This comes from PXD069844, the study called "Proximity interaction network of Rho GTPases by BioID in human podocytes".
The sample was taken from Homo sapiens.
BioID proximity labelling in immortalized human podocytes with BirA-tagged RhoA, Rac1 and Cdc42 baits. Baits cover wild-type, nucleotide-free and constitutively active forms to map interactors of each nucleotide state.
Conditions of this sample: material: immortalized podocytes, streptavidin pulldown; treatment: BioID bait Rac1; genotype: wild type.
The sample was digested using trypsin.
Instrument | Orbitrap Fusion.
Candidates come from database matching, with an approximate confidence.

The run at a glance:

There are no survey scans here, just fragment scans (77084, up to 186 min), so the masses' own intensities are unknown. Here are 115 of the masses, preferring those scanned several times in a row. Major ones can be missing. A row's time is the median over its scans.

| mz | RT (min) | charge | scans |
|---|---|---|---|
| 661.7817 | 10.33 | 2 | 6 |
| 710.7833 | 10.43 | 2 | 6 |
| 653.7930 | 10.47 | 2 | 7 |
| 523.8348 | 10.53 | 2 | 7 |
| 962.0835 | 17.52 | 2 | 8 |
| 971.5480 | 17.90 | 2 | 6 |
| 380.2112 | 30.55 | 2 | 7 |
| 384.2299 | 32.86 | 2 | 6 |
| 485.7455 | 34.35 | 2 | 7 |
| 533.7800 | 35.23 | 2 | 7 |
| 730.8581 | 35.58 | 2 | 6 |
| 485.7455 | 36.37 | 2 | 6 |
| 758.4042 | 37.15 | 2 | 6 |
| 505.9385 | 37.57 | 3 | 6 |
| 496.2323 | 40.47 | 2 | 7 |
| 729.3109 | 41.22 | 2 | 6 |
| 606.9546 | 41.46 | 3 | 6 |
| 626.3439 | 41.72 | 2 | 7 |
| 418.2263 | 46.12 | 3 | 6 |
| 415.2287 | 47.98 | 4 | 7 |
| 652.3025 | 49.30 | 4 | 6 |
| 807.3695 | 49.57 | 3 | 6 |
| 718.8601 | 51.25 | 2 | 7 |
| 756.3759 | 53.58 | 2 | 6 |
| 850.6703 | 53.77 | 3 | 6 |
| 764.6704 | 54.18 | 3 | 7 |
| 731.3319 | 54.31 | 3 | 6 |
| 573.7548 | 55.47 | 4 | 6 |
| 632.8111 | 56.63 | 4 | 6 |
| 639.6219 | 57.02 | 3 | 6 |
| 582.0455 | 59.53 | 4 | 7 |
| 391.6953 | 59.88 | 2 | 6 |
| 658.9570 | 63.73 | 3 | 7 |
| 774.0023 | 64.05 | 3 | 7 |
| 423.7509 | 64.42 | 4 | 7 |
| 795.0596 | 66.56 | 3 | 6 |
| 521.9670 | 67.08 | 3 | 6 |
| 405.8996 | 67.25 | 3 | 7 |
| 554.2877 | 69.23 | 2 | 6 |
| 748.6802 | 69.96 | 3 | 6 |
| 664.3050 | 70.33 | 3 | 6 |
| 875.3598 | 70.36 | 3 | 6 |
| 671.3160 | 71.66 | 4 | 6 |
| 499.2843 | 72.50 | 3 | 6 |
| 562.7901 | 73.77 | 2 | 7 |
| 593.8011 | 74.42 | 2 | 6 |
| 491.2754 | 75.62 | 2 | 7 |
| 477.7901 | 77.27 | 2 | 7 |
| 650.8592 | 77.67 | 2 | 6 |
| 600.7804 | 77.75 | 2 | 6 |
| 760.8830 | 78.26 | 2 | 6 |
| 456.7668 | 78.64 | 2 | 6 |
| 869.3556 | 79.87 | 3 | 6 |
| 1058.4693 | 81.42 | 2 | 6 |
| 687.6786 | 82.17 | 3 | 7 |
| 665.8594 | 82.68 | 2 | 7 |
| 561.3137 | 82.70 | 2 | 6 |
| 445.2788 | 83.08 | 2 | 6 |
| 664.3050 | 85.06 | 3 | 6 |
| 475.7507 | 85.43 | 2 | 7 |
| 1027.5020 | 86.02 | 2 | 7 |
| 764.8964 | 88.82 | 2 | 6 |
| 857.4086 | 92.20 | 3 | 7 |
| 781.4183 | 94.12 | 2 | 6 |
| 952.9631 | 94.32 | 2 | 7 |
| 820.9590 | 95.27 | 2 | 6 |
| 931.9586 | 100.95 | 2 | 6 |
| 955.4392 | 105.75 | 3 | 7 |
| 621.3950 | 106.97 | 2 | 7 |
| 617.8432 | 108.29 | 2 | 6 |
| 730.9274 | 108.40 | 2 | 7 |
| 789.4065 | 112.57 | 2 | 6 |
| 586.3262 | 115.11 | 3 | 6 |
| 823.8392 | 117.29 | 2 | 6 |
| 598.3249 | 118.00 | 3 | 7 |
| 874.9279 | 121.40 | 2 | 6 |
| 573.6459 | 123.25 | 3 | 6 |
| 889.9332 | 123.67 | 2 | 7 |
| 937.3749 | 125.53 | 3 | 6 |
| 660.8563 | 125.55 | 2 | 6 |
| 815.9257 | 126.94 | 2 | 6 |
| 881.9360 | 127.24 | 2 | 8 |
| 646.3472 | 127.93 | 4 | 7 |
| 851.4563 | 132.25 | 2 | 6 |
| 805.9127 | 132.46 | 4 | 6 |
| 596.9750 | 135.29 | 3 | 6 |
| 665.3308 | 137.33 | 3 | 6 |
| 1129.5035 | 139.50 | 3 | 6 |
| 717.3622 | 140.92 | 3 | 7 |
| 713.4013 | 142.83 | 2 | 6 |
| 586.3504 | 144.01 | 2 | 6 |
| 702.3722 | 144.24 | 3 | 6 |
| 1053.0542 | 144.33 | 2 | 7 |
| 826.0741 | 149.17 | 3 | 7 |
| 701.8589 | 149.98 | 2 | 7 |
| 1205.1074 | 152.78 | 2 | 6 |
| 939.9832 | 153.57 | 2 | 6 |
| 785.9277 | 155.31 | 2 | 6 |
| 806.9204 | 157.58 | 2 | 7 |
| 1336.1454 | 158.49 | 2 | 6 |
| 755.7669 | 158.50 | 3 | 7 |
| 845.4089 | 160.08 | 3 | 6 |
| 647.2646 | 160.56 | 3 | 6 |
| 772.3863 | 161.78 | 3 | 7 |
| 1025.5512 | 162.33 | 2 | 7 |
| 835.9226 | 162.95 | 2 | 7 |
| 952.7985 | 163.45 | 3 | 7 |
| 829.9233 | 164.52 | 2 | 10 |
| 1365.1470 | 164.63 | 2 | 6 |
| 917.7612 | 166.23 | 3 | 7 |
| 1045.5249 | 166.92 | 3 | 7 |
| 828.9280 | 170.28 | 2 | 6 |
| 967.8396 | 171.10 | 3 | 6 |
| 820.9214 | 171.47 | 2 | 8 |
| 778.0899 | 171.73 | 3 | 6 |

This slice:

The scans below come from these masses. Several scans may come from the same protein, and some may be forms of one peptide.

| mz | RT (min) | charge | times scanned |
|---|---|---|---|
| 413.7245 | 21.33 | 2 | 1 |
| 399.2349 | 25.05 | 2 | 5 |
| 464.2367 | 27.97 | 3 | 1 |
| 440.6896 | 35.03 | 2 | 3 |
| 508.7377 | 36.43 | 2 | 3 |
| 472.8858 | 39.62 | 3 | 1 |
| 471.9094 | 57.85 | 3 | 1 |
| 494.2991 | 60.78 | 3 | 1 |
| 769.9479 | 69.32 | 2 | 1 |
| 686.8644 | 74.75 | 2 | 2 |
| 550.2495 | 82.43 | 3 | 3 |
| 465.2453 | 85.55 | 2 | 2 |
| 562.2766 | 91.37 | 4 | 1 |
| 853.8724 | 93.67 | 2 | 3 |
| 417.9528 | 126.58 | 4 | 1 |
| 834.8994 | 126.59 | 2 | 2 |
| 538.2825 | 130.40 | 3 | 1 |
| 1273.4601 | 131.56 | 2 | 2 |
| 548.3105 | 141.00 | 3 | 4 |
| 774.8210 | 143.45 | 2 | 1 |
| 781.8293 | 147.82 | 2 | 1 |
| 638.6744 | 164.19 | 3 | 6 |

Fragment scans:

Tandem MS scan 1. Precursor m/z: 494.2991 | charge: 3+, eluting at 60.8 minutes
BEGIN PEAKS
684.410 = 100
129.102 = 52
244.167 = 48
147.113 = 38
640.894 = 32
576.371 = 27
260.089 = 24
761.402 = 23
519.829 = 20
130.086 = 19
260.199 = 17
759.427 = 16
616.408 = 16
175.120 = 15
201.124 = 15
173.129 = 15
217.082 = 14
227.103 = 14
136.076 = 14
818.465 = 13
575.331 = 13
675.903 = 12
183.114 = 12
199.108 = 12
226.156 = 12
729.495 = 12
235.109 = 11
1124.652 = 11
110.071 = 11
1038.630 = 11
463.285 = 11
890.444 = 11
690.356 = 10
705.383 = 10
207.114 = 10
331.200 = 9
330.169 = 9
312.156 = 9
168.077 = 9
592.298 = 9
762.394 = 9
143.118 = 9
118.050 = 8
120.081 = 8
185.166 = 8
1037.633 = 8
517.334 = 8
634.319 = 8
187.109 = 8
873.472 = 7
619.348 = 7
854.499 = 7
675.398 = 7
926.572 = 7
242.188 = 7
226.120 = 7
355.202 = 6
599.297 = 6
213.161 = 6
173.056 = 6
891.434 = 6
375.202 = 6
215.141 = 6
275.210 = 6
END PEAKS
Interpretation: ISELIKRPNVSPK
Confidence: 0.99
Annotation: [(129.102, "y1-H2O"), (130.086, "y1-NH3"), (147.113, "y1"), (173.129, "a2"), (183.114, "b2-H2O"), (187.109, "internal-VS"), (201.124, "b2"), (217.082, "internal-SE"), (226.156, "y2-H2O"), (242.188, "internal-IK"), (244.167, "y2"), (312.156, "b3-H2O"), (330.169, "b3"), (331.200, "y3"), (463.285, "y8++"), (519.829, "y9++"), (576.371, "y10++"), (640.894, "y11++"), (675.398, "y12-H2O++"), (684.410, "y12++")]

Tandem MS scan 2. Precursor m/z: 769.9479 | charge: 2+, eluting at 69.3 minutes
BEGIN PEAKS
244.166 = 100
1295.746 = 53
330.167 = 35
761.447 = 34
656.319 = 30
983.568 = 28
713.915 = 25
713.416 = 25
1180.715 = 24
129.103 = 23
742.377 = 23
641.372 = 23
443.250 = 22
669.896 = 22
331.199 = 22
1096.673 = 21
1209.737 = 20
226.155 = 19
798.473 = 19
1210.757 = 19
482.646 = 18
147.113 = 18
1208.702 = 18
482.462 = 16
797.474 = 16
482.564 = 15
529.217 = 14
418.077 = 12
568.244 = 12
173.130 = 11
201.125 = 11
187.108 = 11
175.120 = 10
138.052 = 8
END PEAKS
Against scan 1, this peptide measures about 58.01 Da heavier. Recurring here: that scan's b2, b3, y1, y2 and y3. Shifted by that mass, divided by the ion's charge: that scan's y11++ to 669.896, y12++ to 713.416.
Interpretation: ISELIK(+58.01)RPNVSPK
Confidence: 0.75
Not ruled out: other (prob. 0.25)
Annotation: [(129.103, "y1-H2O"), (147.113, "y1"), (173.130, "a2"), (187.108, "internal-VS"), (201.125, "b2"), (226.155, "y2-H2O"), (244.166, "y2"), (330.167, "b3"), (331.199, "y3"), (443.250, "b4"), (641.372, "y6"), (669.896, "y11++"), (713.416, "y12++"), (713.915, "y12++ isotope"), (761.447, "p-NH3++"), (797.474, "y7"), (983.568, "y8"), (1180.715, "a10"), (1208.702, "b10"), (1209.737, "y10"), (1295.746, "b11")]

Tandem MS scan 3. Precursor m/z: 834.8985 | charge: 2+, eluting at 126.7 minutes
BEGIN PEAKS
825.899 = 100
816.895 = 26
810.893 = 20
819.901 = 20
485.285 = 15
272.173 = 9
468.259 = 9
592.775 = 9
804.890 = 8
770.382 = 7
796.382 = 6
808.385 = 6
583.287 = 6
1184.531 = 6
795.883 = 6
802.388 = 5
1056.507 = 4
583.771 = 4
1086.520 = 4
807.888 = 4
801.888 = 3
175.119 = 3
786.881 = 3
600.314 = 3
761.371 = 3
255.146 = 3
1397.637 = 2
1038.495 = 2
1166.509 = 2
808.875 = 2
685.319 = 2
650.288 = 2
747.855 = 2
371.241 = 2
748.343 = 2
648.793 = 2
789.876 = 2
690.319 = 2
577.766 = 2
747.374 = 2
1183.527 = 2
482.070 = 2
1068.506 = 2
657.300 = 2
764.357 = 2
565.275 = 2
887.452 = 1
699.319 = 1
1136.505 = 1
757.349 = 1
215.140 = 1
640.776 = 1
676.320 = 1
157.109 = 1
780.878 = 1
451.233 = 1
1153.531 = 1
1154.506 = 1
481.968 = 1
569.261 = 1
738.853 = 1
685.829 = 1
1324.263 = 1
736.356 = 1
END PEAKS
Interpretation: none found

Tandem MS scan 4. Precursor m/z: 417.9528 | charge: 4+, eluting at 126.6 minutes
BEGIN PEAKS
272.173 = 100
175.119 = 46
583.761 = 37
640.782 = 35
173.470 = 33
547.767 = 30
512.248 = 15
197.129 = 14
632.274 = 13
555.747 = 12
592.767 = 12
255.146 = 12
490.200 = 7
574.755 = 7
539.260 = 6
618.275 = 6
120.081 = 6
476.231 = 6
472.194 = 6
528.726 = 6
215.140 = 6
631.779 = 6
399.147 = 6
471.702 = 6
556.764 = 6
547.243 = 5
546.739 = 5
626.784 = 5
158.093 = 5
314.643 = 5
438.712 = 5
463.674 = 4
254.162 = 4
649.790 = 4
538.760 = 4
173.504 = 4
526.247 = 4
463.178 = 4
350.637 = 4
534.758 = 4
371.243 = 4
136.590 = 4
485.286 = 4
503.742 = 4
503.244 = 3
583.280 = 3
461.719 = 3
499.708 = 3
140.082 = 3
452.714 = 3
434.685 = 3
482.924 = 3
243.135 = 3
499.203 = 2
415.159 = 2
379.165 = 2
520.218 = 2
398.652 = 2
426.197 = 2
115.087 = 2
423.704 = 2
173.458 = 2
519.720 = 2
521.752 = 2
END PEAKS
Interpretation: ELLEQISAFDNVPR and a calcium ion in place of two protons (+37.947 Da), position not fixed by the fragments
Confidence: 0.90
Annotation: [(120.081, "F immonium"), (136.590, "y2++"), (158.093, "y1-NH3"), (175.119, "y1"), (197.129, "internal-VP"), (215.140, "a2"), (243.135, "b2"), (254.162, "y2-H2O"), (255.146, "y2-NH3"), (272.173, "y2"), (371.243, "y3"), (472.194, "y8++"), (485.286, "y4"), (583.761, "y10-H2O++"), (592.767, "y10++")]

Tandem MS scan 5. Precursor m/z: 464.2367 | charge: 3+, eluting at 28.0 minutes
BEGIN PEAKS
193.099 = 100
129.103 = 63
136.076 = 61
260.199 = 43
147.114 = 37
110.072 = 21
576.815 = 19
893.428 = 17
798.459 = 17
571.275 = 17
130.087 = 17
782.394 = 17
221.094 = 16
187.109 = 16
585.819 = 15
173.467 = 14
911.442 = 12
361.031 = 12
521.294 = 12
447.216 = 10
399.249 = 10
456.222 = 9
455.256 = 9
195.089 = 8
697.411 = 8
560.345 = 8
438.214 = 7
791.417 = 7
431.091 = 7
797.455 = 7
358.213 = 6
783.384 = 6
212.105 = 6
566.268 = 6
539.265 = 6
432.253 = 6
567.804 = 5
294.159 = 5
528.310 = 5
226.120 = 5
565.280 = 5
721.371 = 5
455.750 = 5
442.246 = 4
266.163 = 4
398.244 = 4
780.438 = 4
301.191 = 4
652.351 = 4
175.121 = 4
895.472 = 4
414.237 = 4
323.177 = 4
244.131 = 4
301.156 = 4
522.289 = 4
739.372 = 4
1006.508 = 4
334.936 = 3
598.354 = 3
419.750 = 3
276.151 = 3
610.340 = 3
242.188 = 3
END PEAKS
Interpretation: GYEGK(+58.01)THKGDIK
Confidence: 0.75
Not ruled out: other (prob. 0.25)
Annotation: [(110.072, "H immonium"), (129.103, "y1-H2O"), (130.087, "y1-NH3"), (136.076, "Y immonium"), (147.114, "y1"), (193.099, "a2"), (221.094, "b2"), (242.188, "y2-H2O"), (244.131, "internal-GK(+58.01)"), (260.199, "y2"), (266.163, "internal-HK"), (301.156, "internal-KGD"), (414.237, "y4-H2O"), (432.253, "y4"), (438.214, "internal-HKGD"), (521.294, "y9++"), (560.345, "y5"), (566.268, "b10++"), (576.815, "y10-H2O++"), (585.819, "y10++"), (697.411, "y6"), (780.438, "y7-H2O"), (798.459, "y7")]

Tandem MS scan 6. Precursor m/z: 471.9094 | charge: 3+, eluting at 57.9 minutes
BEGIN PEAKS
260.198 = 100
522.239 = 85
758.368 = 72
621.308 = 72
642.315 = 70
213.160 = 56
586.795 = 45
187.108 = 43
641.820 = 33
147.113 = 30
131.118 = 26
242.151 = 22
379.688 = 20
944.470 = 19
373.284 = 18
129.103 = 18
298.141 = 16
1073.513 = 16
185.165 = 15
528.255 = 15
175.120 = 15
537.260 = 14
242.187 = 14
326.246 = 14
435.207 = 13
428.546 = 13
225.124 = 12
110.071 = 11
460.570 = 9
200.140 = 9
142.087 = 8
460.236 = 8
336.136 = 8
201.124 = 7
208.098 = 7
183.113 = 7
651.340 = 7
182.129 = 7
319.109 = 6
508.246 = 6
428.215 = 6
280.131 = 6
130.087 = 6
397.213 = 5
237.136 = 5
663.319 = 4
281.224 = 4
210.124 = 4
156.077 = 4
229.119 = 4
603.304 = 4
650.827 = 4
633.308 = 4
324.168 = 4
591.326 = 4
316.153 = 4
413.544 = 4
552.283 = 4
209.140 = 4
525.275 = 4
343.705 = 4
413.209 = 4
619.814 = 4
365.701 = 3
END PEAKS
Interpretation: IQVEK(+58.01)HVSVC(+58.01)R
Confidence: 0.75
Not ruled out: other (prob. 0.25)
Annotation: [(110.071, "H immonium"), (175.120, "y1"), (187.108, "internal-VS"), (201.124, "internal-VE-CO"), (209.140, "internal-HV-CO"), (225.124, "b2-NH3"), (229.119, "internal-VE"), (237.136, "internal-HV"), (242.151, "b2"), (298.141, "internal-EK(+58.01)-H2O"), (316.153, "internal-EK(+58.01)"), (319.109, "y2-NH3"), (324.168, "internal-K(+58.01)H"), (336.136, "y2"), (379.688, "y6++"), (435.207, "y3"), (522.239, "y4"), (528.255, "y8-H2O++"), (537.260, "y8++"), (552.283, "internal-VEK(+58.01)H"), (586.795, "y9++"), (621.308, "y5"), (641.820, "y10-H2O++"), (642.315, "y10-NH3++"), (650.827, "y10++"), (758.368, "y6"), (944.470, "y7"), (1073.513, "y8")]

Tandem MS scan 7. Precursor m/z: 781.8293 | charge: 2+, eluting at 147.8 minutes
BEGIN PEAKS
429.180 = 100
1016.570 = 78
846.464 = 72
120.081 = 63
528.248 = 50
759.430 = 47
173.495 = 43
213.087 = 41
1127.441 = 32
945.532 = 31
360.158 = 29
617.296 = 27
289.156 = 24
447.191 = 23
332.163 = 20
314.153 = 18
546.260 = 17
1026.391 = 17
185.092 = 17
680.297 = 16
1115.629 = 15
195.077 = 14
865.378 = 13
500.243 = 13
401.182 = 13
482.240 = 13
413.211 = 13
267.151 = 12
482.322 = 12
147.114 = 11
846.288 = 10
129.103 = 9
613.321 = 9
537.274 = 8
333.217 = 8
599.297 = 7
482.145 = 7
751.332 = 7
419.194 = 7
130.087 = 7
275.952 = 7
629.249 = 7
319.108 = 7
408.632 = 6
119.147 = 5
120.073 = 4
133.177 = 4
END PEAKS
Interpretation: (+42.01)-VFFTC(+58.01)NAC(+58.01)GESVK
Confidence: 0.99
Annotation: [(120.081, "F immonium"), (129.103, "y1-H2O"), (130.087, "y1-NH3"), (147.114, "y1"), (289.156, "b2"), (333.217, "y3"), (537.274, "b4"), (629.249, "y11-NH3++"), (680.297, "y6"), (751.332, "y7"), (865.378, "y8"), (1026.391, "y9"), (1127.441, "y10")]

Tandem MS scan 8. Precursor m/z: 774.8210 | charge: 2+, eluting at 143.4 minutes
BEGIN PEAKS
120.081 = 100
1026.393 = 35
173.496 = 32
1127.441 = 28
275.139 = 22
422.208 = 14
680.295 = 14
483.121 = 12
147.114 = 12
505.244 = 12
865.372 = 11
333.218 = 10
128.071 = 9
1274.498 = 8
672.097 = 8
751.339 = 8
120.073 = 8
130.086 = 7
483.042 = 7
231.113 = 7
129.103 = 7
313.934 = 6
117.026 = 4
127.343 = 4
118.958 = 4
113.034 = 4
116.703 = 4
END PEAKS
Compared with scan 7, this peptide measures about 14.02 Da lighter. Shared peaks include scan 7's y1, y3, y6, y7, y8, y9 and y10. Moved by the same mass: scan 7's b2 to 275.139.
Interpretation: (+27.99)-VFFTC(+58.01)NAC(+58.01)GESVK
Confidence: 0.85
Not ruled out: other (prob. 0.15)
Annotation: [(120.081, "F immonium"), (128.071, "b1"), (129.103, "y1-H2O"), (130.086, "y1-NH3"), (147.114, "y1"), (275.139, "b2"), (333.218, "y3"), (422.208, "b3"), (505.244, "b4-H2O"), (680.295, "y6"), (751.339, "y7"), (865.372, "y8"), (1026.393, "y9"), (1127.441, "y10"), (1274.498, "y11")]

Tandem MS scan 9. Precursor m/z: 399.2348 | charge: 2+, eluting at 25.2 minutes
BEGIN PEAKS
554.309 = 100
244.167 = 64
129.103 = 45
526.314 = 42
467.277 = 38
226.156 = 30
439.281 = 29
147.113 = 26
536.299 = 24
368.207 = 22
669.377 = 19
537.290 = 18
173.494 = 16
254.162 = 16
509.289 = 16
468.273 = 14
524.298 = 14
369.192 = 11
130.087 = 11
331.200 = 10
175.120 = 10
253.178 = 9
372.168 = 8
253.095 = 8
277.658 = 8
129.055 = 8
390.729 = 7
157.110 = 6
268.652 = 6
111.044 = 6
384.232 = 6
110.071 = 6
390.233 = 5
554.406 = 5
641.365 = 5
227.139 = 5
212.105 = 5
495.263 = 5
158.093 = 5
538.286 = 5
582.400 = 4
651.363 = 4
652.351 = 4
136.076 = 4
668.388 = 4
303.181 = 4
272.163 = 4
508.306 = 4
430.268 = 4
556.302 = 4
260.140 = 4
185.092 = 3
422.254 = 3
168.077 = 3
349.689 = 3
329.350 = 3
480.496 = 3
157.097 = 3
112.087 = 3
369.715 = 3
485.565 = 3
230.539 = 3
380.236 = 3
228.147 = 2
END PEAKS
Compared with scan 1, this peptide measures about 683.42 Da lighter. The peaks in common include scan 1's y1, y2 and y3.
Interpretation: RPNVSPK
Confidence: 0.99
Annotation: [(112.087, "R-NH3 immonium"), (129.103, "y1-H2O"), (130.087, "y1-NH3"), (147.113, "y1"), (157.097, "internal-SP-CO"), (185.092, "internal-SP"), (212.105, "internal-PN"), (226.156, "y2-H2O"), (227.139, "y2-NH3"), (244.167, "y2"), (254.162, "b2"), (268.652, "b5-H2O++"), (277.658, "b5++"), (331.200, "y3"), (368.207, "b3"), (390.233, "p-H2O++"), (390.729, "p-NH3++"), (430.268, "y4"), (439.281, "a4"), (467.277, "b4"), (495.263, "internal-PNVSP"), (526.314, "a5"), (536.299, "b5-H2O"), (554.309, "b5"), (641.365, "y6"), (651.363, "b6")]

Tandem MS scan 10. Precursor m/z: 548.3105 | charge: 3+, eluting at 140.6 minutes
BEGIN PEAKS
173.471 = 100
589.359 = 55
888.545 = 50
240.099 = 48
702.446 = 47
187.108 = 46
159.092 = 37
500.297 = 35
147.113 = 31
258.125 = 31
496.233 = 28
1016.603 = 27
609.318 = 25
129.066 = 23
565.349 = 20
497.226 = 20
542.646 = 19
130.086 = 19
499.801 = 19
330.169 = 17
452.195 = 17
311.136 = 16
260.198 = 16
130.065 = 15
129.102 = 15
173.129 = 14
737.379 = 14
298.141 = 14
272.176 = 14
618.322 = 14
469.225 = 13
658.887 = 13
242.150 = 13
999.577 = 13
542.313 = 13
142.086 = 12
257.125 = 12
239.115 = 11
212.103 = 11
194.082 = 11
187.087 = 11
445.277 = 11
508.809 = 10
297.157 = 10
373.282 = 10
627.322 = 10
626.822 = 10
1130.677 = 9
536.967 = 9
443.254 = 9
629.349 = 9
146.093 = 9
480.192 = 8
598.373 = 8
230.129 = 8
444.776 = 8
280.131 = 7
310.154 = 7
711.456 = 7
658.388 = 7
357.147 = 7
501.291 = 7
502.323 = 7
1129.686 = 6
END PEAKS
Interpretation: QQAWIQK(+58.01)ISELIK
Confidence: 0.75
Not ruled out: other (prob. 0.25)
Annotation: [(129.102, "y1-H2O"), (130.086, "y1-NH3"), (147.113, "y1"), (159.092, "W immonium"), (230.129, "internal-AW-CO"), (239.115, "b2-H2O"), (240.099, "b2-NH3"), (242.150, "internal-IQ"), (257.125, "b2"), (258.125, "internal-AW"), (260.198, "y2"), (310.154, "b3-H2O"), (311.136, "b3-NH3"), (330.169, "internal-ISE"), (373.282, "y3"), (443.254, "internal-ISEL"), (444.776, "y7++"), (496.233, "b4-H2O"), (499.801, "y8-H2O++"), (500.297, "y8-NH3++"), (502.323, "y4"), (508.809, "y8++"), (542.313, "p-H2O+++"), (542.646, "p-H2O+++ isotope"), (565.349, "y9++"), (589.359, "y5"), (609.318, "b5-H2O"), (626.822, "b10-H2O++"), (627.322, "b5"), (658.388, "y10++"), (702.446, "y6"), (737.379, "b6-H2O"), (888.545, "y7"), (999.577, "y8-NH3"), (1016.603, "y8"), (1129.686, "y9")]

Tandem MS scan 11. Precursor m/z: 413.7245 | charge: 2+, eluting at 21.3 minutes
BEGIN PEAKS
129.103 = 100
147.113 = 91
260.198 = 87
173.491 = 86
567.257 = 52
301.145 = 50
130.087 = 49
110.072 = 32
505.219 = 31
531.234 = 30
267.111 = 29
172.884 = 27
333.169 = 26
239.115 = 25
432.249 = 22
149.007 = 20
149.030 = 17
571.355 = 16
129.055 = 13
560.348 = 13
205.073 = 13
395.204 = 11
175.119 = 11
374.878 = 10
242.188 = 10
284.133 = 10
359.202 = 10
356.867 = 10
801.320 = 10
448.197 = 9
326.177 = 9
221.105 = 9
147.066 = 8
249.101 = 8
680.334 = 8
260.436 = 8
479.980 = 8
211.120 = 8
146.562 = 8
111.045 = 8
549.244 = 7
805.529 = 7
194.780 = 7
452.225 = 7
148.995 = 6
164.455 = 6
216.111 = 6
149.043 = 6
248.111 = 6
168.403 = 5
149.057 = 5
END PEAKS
Interpretation: (+27.99)-THKGDIK
Confidence: 0.90
Annotation: [(110.072, "H immonium"), (129.103, "y1-H2O"), (130.087, "y1-NH3"), (147.113, "y1"), (239.115, "a2"), (242.188, "y2-H2O"), (249.101, "b2-H2O"), (260.198, "y2"), (267.111, "b2"), (284.133, "b5++"), (395.204, "b3"), (432.249, "y4"), (452.225, "b4"), (549.244, "b5-H2O"), (560.348, "y5"), (567.257, "b5"), (680.334, "b6")]

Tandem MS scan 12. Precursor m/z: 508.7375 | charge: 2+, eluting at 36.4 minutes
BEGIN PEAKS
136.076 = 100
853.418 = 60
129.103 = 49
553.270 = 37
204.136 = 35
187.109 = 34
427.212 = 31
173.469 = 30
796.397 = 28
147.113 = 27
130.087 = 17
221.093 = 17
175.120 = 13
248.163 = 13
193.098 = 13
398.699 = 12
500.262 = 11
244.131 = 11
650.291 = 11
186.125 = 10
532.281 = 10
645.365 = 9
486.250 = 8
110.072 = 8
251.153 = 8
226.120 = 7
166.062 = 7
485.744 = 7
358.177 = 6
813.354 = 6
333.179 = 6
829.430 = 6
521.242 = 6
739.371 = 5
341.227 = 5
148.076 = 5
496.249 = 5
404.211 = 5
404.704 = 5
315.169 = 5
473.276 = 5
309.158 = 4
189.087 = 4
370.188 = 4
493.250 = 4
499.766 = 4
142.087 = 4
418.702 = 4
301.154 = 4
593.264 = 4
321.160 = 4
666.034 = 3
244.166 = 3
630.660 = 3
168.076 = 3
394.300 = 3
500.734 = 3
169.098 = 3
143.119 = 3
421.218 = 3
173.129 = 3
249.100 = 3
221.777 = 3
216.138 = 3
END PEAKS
Interpretation: YGGK(+58.01)GYEGK
Confidence: 0.75
Not ruled out: other (prob. 0.25)
Annotation: [(129.103, "y1-H2O"), (130.087, "y1-NH3"), (136.076, "Y immonium"), (147.113, "y1"), (186.125, "y2-H2O"), (187.109, "y2-NH3"), (193.098, "a2"), (204.136, "y2"), (216.138, "internal-GK(+58.01)-CO"), (221.093, "b2"), (244.131, "internal-GK(+58.01)"), (301.154, "internal-GGK(+58.01)"), (315.169, "y3-H2O"), (333.179, "y3"), (358.177, "internal-GGK(+58.01)G"), (370.188, "y6++"), (398.699, "y7++"), (418.702, "y8-NH3++"), (427.212, "y8++"), (493.250, "a5"), (496.249, "y4"), (521.242, "b5"), (553.270, "y5"), (739.371, "y6"), (796.397, "y7"), (813.354, "b7"), (853.418, "y8")]

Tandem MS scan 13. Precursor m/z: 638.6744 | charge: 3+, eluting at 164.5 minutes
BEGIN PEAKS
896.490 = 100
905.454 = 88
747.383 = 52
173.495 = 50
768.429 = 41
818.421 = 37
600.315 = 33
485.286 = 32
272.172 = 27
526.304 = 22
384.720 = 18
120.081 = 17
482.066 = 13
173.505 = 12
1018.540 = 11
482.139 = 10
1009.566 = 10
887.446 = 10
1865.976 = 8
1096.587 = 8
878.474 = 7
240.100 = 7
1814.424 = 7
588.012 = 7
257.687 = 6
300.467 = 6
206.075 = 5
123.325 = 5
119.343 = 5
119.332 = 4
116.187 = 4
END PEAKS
Interpretation: (+27.99)-VRELLEQISAFDNVPR
Confidence: 0.85
Not ruled out: other (prob. 0.15)
Annotation: [(120.081, "F immonium"), (272.172, "y2"), (384.720, "b6++"), (485.286, "y4"), (526.304, "b4"), (600.315, "y5"), (747.383, "y6"), (768.429, "b6"), (818.421, "y7"), (878.474, "b7-H2O"), (887.446, "y8-H2O"), (896.490, "b7"), (905.454, "y8"), (1009.566, "b8"), (1018.540, "y9")]

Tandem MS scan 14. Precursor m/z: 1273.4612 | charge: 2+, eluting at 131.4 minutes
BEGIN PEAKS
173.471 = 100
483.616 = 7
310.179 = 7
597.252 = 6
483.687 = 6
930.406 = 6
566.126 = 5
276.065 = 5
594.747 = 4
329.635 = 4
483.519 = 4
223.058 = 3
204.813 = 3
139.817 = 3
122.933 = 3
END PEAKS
Interpretation: NC(+58.01)EC(+58.01)LSC(+58.01)IDC(+58.01)GKDFWGDDYK
Confidence: 0.90
Annotation: [(276.065, "b2"), (310.179, "y2"), (566.126, "b4"), (597.252, "y5"), (930.406, "y7")]

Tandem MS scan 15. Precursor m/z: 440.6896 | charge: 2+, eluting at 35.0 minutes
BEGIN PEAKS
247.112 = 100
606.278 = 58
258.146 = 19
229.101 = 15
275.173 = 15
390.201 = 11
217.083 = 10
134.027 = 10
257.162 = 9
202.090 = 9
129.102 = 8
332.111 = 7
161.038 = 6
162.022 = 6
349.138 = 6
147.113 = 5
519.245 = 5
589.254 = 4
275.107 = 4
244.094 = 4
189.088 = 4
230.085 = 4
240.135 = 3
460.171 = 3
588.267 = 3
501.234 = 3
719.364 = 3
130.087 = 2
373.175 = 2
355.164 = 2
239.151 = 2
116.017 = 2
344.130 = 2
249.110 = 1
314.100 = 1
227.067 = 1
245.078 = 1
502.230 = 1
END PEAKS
Interpretation: C(+58.01)ISEDQK
Confidence: 0.99
Annotation: [(129.102, "y1-H2O"), (130.087, "y1-NH3"), (134.027, "a1"), (147.113, "y1"), (189.088, "internal-SE-CO"), (217.083, "internal-SE"), (227.067, "internal-ED-H2O"), (244.094, "internal-DQ"), (245.078, "internal-ED"), (247.112, "a2"), (257.162, "y2-H2O"), (258.146, "y2-NH3"), (275.107, "b2"), (275.173, "y2"), (314.100, "internal-SED-H2O"), (332.111, "internal-SED"), (344.130, "b3-H2O"), (373.175, "y3-NH3"), (390.201, "y3"), (460.171, "internal-SEDQ"), (501.234, "y4-H2O"), (519.245, "y4"), (588.267, "y5-H2O"), (589.254, "y5-NH3"), (606.278, "y5"), (719.364, "y6")]

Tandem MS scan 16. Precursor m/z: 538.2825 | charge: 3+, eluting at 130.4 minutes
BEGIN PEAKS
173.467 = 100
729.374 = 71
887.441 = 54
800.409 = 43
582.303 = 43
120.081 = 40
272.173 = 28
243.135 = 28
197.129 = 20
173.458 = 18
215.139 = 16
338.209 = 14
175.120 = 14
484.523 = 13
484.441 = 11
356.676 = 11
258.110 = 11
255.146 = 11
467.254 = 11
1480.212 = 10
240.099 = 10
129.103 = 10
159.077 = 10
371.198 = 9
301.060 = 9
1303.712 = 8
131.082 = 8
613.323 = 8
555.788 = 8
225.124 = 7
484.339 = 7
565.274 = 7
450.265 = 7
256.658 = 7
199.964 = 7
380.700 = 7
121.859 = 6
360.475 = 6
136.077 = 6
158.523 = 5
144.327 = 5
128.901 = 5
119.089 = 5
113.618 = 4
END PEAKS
Compared with scan 4, the neutral mass is about 55.96 Da lighter. Shared peaks include scan 4's b2, y1 and y2.
Interpretation: ELLEQISAFD(-18.01)NVPR
Confidence: 0.85
Not ruled out: other (prob. 0.15)
Annotation: [(120.081, "F immonium"), (131.082, "internal-SA-CO"), (159.077, "internal-SA"), (175.120, "y1"), (197.129, "internal-VP"), (215.139, "a2"), (225.124, "b2-H2O"), (240.099, "internal-EQ-H2O"), (243.135, "b2"), (255.146, "y2-NH3"), (258.110, "internal-EQ"), (272.173, "y2"), (338.209, "b3-H2O"), (356.676, "y6-NH3++"), (371.198, "internal-LEQ"), (467.254, "b4-H2O"), (555.788, "y10-H2O++"), (565.274, "y5-NH3"), (582.303, "y5"), (613.323, "b5"), (729.374, "y6"), (800.409, "y7"), (887.441, "y8")]

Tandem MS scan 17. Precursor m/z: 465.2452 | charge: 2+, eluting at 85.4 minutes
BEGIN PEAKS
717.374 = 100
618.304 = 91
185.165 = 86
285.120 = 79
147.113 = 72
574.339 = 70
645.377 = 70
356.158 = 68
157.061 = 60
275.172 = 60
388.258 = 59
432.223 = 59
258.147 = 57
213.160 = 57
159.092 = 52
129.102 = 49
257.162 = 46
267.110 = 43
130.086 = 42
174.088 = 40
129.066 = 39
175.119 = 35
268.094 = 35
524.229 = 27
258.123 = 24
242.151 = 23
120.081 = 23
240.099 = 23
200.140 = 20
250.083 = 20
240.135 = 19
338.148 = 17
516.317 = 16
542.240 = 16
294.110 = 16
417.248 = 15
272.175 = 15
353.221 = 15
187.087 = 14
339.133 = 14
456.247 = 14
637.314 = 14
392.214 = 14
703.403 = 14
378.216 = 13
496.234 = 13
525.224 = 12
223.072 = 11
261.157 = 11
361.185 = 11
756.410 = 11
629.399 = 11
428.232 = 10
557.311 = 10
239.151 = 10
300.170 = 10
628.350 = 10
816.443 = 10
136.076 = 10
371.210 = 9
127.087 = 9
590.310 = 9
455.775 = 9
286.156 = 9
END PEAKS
Interpretation: (+27.99)-QQAWIQK
Confidence: 0.90
Annotation: [(129.066, "a1"), (129.102, "y1-H2O"), (130.086, "y1-NH3"), (147.113, "y1"), (157.061, "b1"), (159.092, "W immonium"), (242.151, "internal-IQ"), (257.162, "y2-H2O"), (258.123, "internal-AW"), (258.147, "y2-NH3"), (267.110, "b2-H2O"), (268.094, "b2-NH3"), (272.175, "internal-WI-CO"), (275.172, "y2"), (285.120, "b2"), (300.170, "internal-WI"), (338.148, "b3-H2O"), (339.133, "b3-NH3"), (356.158, "b3"), (371.210, "internal-AWI"), (388.258, "y3"), (428.232, "internal-WIQ"), (456.247, "p-H2O++"), (524.229, "b4-H2O"), (542.240, "b4"), (557.311, "y4-NH3"), (574.339, "y4"), (628.350, "y5-NH3"), (637.314, "b5-H2O"), (645.377, "y5"), (756.410, "y6-NH3")]

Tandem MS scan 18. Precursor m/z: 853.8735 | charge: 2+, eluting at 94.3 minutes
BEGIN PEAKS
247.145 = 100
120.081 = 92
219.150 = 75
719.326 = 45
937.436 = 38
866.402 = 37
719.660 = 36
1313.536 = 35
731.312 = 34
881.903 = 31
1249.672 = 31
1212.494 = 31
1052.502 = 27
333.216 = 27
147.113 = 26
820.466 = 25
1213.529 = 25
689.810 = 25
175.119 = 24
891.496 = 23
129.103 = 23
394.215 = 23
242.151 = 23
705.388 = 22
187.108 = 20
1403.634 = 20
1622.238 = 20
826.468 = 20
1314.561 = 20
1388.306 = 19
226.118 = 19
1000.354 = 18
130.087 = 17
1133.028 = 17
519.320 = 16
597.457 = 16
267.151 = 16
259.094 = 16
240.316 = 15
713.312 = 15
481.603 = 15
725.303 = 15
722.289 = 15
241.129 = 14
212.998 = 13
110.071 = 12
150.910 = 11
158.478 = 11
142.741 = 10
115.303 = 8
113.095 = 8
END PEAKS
Interpretation: VFFTC(+58.01)NAC(+58.01)GESVK(+58.01)K
Confidence: 0.75
Not ruled out: other (prob. 0.25)
Annotation: [(120.081, "F immonium"), (129.103, "y1-H2O"), (130.087, "y1-NH3"), (147.113, "y1"), (187.108, "internal-SV"), (219.150, "a2"), (247.145, "b2"), (333.216, "y2"), (394.215, "b3"), (519.320, "y4"), (705.388, "y6"), (722.289, "y12-NH3++"), (866.402, "y7"), (937.436, "y8"), (1212.494, "y10"), (1313.536, "y11")]

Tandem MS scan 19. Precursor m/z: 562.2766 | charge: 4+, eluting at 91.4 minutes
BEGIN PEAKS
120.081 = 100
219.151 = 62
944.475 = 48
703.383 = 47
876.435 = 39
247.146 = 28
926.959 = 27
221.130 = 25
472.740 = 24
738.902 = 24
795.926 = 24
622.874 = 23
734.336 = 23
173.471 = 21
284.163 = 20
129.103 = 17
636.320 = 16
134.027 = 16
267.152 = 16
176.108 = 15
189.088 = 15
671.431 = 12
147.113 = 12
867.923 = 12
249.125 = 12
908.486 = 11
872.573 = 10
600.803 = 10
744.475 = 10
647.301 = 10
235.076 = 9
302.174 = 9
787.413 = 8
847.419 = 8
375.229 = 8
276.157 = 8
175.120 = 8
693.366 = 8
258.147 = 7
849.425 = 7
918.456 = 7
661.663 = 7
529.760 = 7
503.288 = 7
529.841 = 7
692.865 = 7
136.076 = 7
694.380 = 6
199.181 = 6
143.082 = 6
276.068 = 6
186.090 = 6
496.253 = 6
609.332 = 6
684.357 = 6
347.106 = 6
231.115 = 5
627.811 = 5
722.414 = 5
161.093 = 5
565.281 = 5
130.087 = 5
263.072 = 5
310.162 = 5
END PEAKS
Interpretation: VFFTC(+58.01)NAC(+58.01)GESVKKIQVEK
Confidence: 0.99
Annotation: [(120.081, "F immonium"), (129.103, "y1-H2O"), (130.087, "y1-NH3"), (147.113, "y1"), (186.090, "internal-NA"), (219.151, "a2"), (221.130, "internal-FT-CO"), (231.115, "internal-FT-H2O"), (235.076, "internal-TC(+58.01)-CO"), (247.146, "b2"), (249.125, "internal-FT"), (258.147, "y2-H2O"), (263.072, "internal-TC(+58.01)"), (276.068, "internal-C(+58.01)N"), (276.157, "y2"), (347.106, "internal-C(+58.01)NA"), (375.229, "y3"), (503.288, "y4"), (529.841, "y9++"), (622.874, "y11++"), (694.380, "y12-H2O++"), (703.383, "y12++"), (738.902, "y13++"), (744.475, "y6"), (787.413, "y14-NH3++"), (795.926, "y14++"), (867.923, "y15-NH3++"), (872.573, "y7"), (876.435, "y15++"), (918.456, "y16-NH3++"), (926.959, "y16++")]

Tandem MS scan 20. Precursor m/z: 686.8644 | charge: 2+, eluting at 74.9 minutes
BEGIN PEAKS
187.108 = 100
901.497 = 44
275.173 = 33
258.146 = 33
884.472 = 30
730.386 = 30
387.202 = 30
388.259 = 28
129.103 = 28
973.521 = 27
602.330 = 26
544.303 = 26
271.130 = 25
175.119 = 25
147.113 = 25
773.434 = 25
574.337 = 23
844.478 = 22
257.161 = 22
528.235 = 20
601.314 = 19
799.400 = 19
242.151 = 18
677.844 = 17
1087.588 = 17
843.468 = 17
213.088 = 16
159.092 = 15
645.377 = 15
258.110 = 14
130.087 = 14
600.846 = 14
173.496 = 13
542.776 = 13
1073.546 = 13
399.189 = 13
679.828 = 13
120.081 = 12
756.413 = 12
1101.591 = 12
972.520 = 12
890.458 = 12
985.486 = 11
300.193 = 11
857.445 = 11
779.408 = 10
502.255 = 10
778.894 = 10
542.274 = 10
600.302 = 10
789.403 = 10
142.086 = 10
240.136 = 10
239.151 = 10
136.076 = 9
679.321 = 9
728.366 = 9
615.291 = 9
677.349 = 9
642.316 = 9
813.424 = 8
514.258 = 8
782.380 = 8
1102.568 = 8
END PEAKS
Against scan 17, this peptide measures about 443.24 Da heavier. Recurring here: scan 17's y1, y2, y3, y4 and y5. Moved by the same mass: that scan's b1 to 600.302 (b5 here), b2 to 728.366 (b6 here), b3 to 799.400 (b7 here), b4 to 985.486 (b8 here).
Interpretation: GDIK(+58.01)QQAWIQK
Confidence: 0.75
Not ruled out: other (prob. 0.25)
Annotation: [(129.103, "y1-H2O"), (130.087, "y1-NH3"), (147.113, "y1"), (159.092, "W immonium"), (257.161, "y2-H2O"), (258.146, "a3"), (275.173, "y2"), (388.259, "y3"), (544.303, "y8++"), (574.337, "y4"), (600.302, "b5"), (600.846, "y9++"), (645.377, "y5"), (728.366, "b6"), (756.413, "y6-NH3"), (773.434, "y6"), (782.380, "b7-NH3"), (799.400, "b7"), (884.472, "y7-NH3"), (901.497, "y7"), (985.486, "b8"), (1087.588, "y8")]

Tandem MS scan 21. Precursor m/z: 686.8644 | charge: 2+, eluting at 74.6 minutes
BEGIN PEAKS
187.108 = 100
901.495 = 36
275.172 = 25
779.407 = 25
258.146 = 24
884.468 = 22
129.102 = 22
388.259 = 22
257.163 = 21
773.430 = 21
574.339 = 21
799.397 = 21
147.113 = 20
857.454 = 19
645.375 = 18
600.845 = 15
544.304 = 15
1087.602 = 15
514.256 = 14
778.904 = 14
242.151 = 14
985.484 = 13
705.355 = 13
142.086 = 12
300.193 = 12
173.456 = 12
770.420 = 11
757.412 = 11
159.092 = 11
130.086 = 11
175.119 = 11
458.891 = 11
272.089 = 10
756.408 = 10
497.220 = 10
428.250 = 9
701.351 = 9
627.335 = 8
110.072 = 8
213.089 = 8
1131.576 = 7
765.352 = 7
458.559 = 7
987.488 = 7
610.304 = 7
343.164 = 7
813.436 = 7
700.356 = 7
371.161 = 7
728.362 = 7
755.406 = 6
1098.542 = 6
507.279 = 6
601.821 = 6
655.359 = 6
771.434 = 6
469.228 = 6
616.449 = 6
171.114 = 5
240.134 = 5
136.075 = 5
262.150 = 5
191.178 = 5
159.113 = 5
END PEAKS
Relative to scan 17, the neutral mass is about 443.24 Da heavier. Shared peaks include that scan's y1, y2, y3, y4 and y5. Shifted by that mass: that scan's b2 to 728.362 (b6 here), b3 to 799.397 (b7 here), b4 to 985.484 (b8 here).
Interpretation: GDIK(+58.01)QQAWIQK
Confidence: 0.75
Not ruled out: other (prob. 0.25)
Annotation: [(129.102, "y1-H2O"), (130.086, "y1-NH3"), (147.113, "y1"), (159.092, "W immonium"), (257.163, "y2-H2O"), (258.146, "a3"), (275.172, "y2"), (388.259, "y3"), (428.250, "internal-IK(+58.01)Q"), (544.304, "y8++"), (574.339, "y4"), (600.845, "y9++"), (645.375, "y5"), (728.362, "b6"), (756.408, "y6-NH3"), (773.430, "y6"), (799.397, "b7"), (884.468, "y7-NH3"), (901.495, "y7"), (985.484, "b8"), (1087.602, "y8")]

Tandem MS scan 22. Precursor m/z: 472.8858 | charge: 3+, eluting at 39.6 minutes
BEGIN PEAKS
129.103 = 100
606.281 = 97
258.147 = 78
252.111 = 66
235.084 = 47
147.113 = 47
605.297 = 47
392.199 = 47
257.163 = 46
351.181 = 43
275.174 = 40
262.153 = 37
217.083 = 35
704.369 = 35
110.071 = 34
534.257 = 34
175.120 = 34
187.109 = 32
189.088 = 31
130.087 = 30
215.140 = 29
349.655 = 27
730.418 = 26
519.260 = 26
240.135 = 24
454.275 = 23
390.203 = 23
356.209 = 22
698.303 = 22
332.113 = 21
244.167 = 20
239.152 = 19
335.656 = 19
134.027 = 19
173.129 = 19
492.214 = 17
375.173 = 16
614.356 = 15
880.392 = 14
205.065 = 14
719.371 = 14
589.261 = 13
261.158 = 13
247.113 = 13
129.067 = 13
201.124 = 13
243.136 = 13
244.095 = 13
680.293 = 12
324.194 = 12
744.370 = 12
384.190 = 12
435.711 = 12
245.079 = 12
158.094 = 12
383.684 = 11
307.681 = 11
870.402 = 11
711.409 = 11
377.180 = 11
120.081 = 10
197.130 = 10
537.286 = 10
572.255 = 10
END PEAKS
Against scan 15, the neutral mass is about 536.27 Da heavier. The peaks in common include that scan's y1, y2, y3, y5 and y6.
Interpretation: NHVK(+58.01)C(+58.01)ISEDQK
Confidence: 0.75
Not ruled out: other (prob. 0.25)
Annotation: [(110.071, "H immonium"), (129.103, "y1-H2O"), (130.087, "y1-NH3"), (147.113, "y1"), (235.084, "b2-NH3"), (252.111, "b2"), (257.163, "y2-H2O"), (258.147, "y2-NH3"), (275.174, "y2"), (332.113, "internal-SED"), (349.655, "b5++"), (351.181, "b3"), (390.203, "y3"), (537.286, "b4"), (589.261, "y5-NH3"), (606.281, "y5"), (680.293, "b5-H2O"), (698.303, "b5"), (719.371, "y6"), (880.392, "y7")]

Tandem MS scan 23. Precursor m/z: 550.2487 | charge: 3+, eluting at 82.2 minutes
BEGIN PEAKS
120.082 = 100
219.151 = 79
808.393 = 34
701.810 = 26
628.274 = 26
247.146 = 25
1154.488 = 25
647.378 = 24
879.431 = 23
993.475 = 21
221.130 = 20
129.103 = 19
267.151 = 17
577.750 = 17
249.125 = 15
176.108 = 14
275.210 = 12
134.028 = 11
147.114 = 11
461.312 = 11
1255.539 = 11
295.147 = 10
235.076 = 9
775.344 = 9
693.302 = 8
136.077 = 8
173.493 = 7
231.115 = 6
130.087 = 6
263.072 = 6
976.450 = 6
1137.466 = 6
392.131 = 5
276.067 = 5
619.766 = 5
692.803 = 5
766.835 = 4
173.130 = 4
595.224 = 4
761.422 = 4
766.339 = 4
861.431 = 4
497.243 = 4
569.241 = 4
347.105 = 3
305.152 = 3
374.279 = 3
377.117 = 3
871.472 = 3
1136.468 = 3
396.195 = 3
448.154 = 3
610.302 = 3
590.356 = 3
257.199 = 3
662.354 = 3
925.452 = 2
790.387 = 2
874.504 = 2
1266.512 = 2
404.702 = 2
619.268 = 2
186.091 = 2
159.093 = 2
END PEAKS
Against scan 19, this peptide measures about 597.35 Da lighter. Shared peaks include scan 19's b2 and y1. Moved by the same mass, divided by the ion's charge: scan 19's y12++ to 404.702 (y7++ here), y14++ to 497.243 (y9++ here), y15++ to 577.750 (y10++ here), y16++ to 628.274 (y11++ here).
Interpretation: VFFTC(+58.01)NAC(+58.01)GESVKK
Confidence: 0.99
Annotation: [(120.082, "F immonium"), (129.103, "y1-H2O"), (130.087, "y1-NH3"), (147.114, "y1"), (219.151, "a2"), (221.130, "internal-FT-CO"), (231.115, "internal-FT-H2O"), (235.076, "internal-TC(+58.01)-CO"), (247.146, "b2"), (249.125, "internal-FT"), (257.199, "y2-H2O"), (263.072, "internal-TC(+58.01)"), (267.151, "internal-FF-CO"), (275.210, "y2"), (276.067, "internal-C(+58.01)N"), (295.147, "internal-FF"), (347.105, "internal-C(+58.01)NA"), (374.279, "y3"), (377.117, "internal-TC(+58.01)N"), (396.195, "internal-FFT"), (404.702, "y7++"), (448.154, "internal-TC(+58.01)NA"), (461.312, "y4"), (497.243, "y9++"), (569.241, "y10-NH3++"), (577.750, "y10++"), (590.356, "y5"), (619.268, "y11-H2O++"), (619.766, "y11-NH3++"), (628.274, "y11++"), (647.378, "y6"), (692.803, "y12-H2O++"), (693.302, "y12-H2O++ isotope"), (701.810, "y12++"), (766.339, "y13-H2O++"), (766.835, "y13-NH3++"), (775.344, "y13++"), (790.387, "y7-H2O"), (808.393, "y7"), (879.431, "y8"), (976.450, "y9-NH3"), (993.475, "y9"), (1137.466, "y10-NH3"), (1154.488, "y10"), (1255.539, "y11")]

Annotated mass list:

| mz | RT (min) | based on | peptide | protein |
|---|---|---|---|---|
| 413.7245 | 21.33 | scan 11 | (+27.99)-THKGDIK | LYAR |
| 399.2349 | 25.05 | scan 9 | RPNVSPK | LYAR |
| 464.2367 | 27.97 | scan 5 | GYEGK(+58.01)THKGDIK (uncertain) | LYAR, if the peptide is right |
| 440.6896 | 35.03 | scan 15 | C(+58.01)ISEDQK | LYAR |
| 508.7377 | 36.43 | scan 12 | YGGK(+58.01)GYEGK (uncertain) | LYAR, if the peptide is right |
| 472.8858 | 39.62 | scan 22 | NHVK(+58.01)C(+58.01)ISEDQK (uncertain) | LYAR, if the peptide is right |
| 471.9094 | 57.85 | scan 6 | IQVEK(+58.01)HVSVC(+58.01)R (uncertain) | LYAR, if the peptide is right |
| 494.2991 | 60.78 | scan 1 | ISELIKRPNVSPK | LYAR |
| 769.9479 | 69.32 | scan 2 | ISELIK(+58.01)RPNVSPK (uncertain) | LYAR, if the peptide is right |
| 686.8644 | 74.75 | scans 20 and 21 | GDIK(+58.01)QQAWIQK (uncertain) | LYAR, if the peptide is right |
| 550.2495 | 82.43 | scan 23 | VFFTC(+58.01)NAC(+58.01)GESVKK | LYAR |
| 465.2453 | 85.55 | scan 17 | (+27.99)-QQAWIQK | LYAR |
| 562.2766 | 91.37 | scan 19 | VFFTC(+58.01)NAC(+58.01)GESVKKIQVEK | LYAR |
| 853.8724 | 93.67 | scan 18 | VFFTC(+58.01)NAC(+58.01)GESVK(+58.01)K (uncertain) | LYAR, if the peptide is right |
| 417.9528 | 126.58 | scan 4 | ELLEQISAFDNVPR + a calcium ion in place of two protons (+37.947 Da) (site open) | LYAR |
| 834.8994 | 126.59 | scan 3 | unassigned | - |
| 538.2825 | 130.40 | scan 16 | ELLEQISAFD(-18.01)NVPR | LYAR |
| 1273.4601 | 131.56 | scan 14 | NC(+58.01)EC(+58.01)LSC(+58.01)IDC(+58.01)GKDFWGDDYK | LYAR |
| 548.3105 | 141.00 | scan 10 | QQAWIQK(+58.01)ISELIK (uncertain) | LYAR, if the peptide is right |
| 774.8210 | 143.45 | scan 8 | (+27.99)-VFFTC(+58.01)NAC(+58.01)GESVK | LYAR |
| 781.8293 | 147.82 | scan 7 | (+42.01)-VFFTC(+58.01)NAC(+58.01)GESVK | LYAR |
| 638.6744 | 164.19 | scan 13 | (+27.99)-VRELLEQISAFDNVPR | LYAR |

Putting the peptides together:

- Scans 1, 4, 7, 8, 9, 11, 13, 14, 15, 16, 17, 19 and 23: 11 peptides of Cell growth-regulating nucleolar protein (LYAR, Q9NX58). These scans cover residues 2-20, 27-46, 51-57 and 67-109 of its 379 residues. Scans 2, 5, 6, 10, 12, 18, 20, 21 and 22 may belong here too.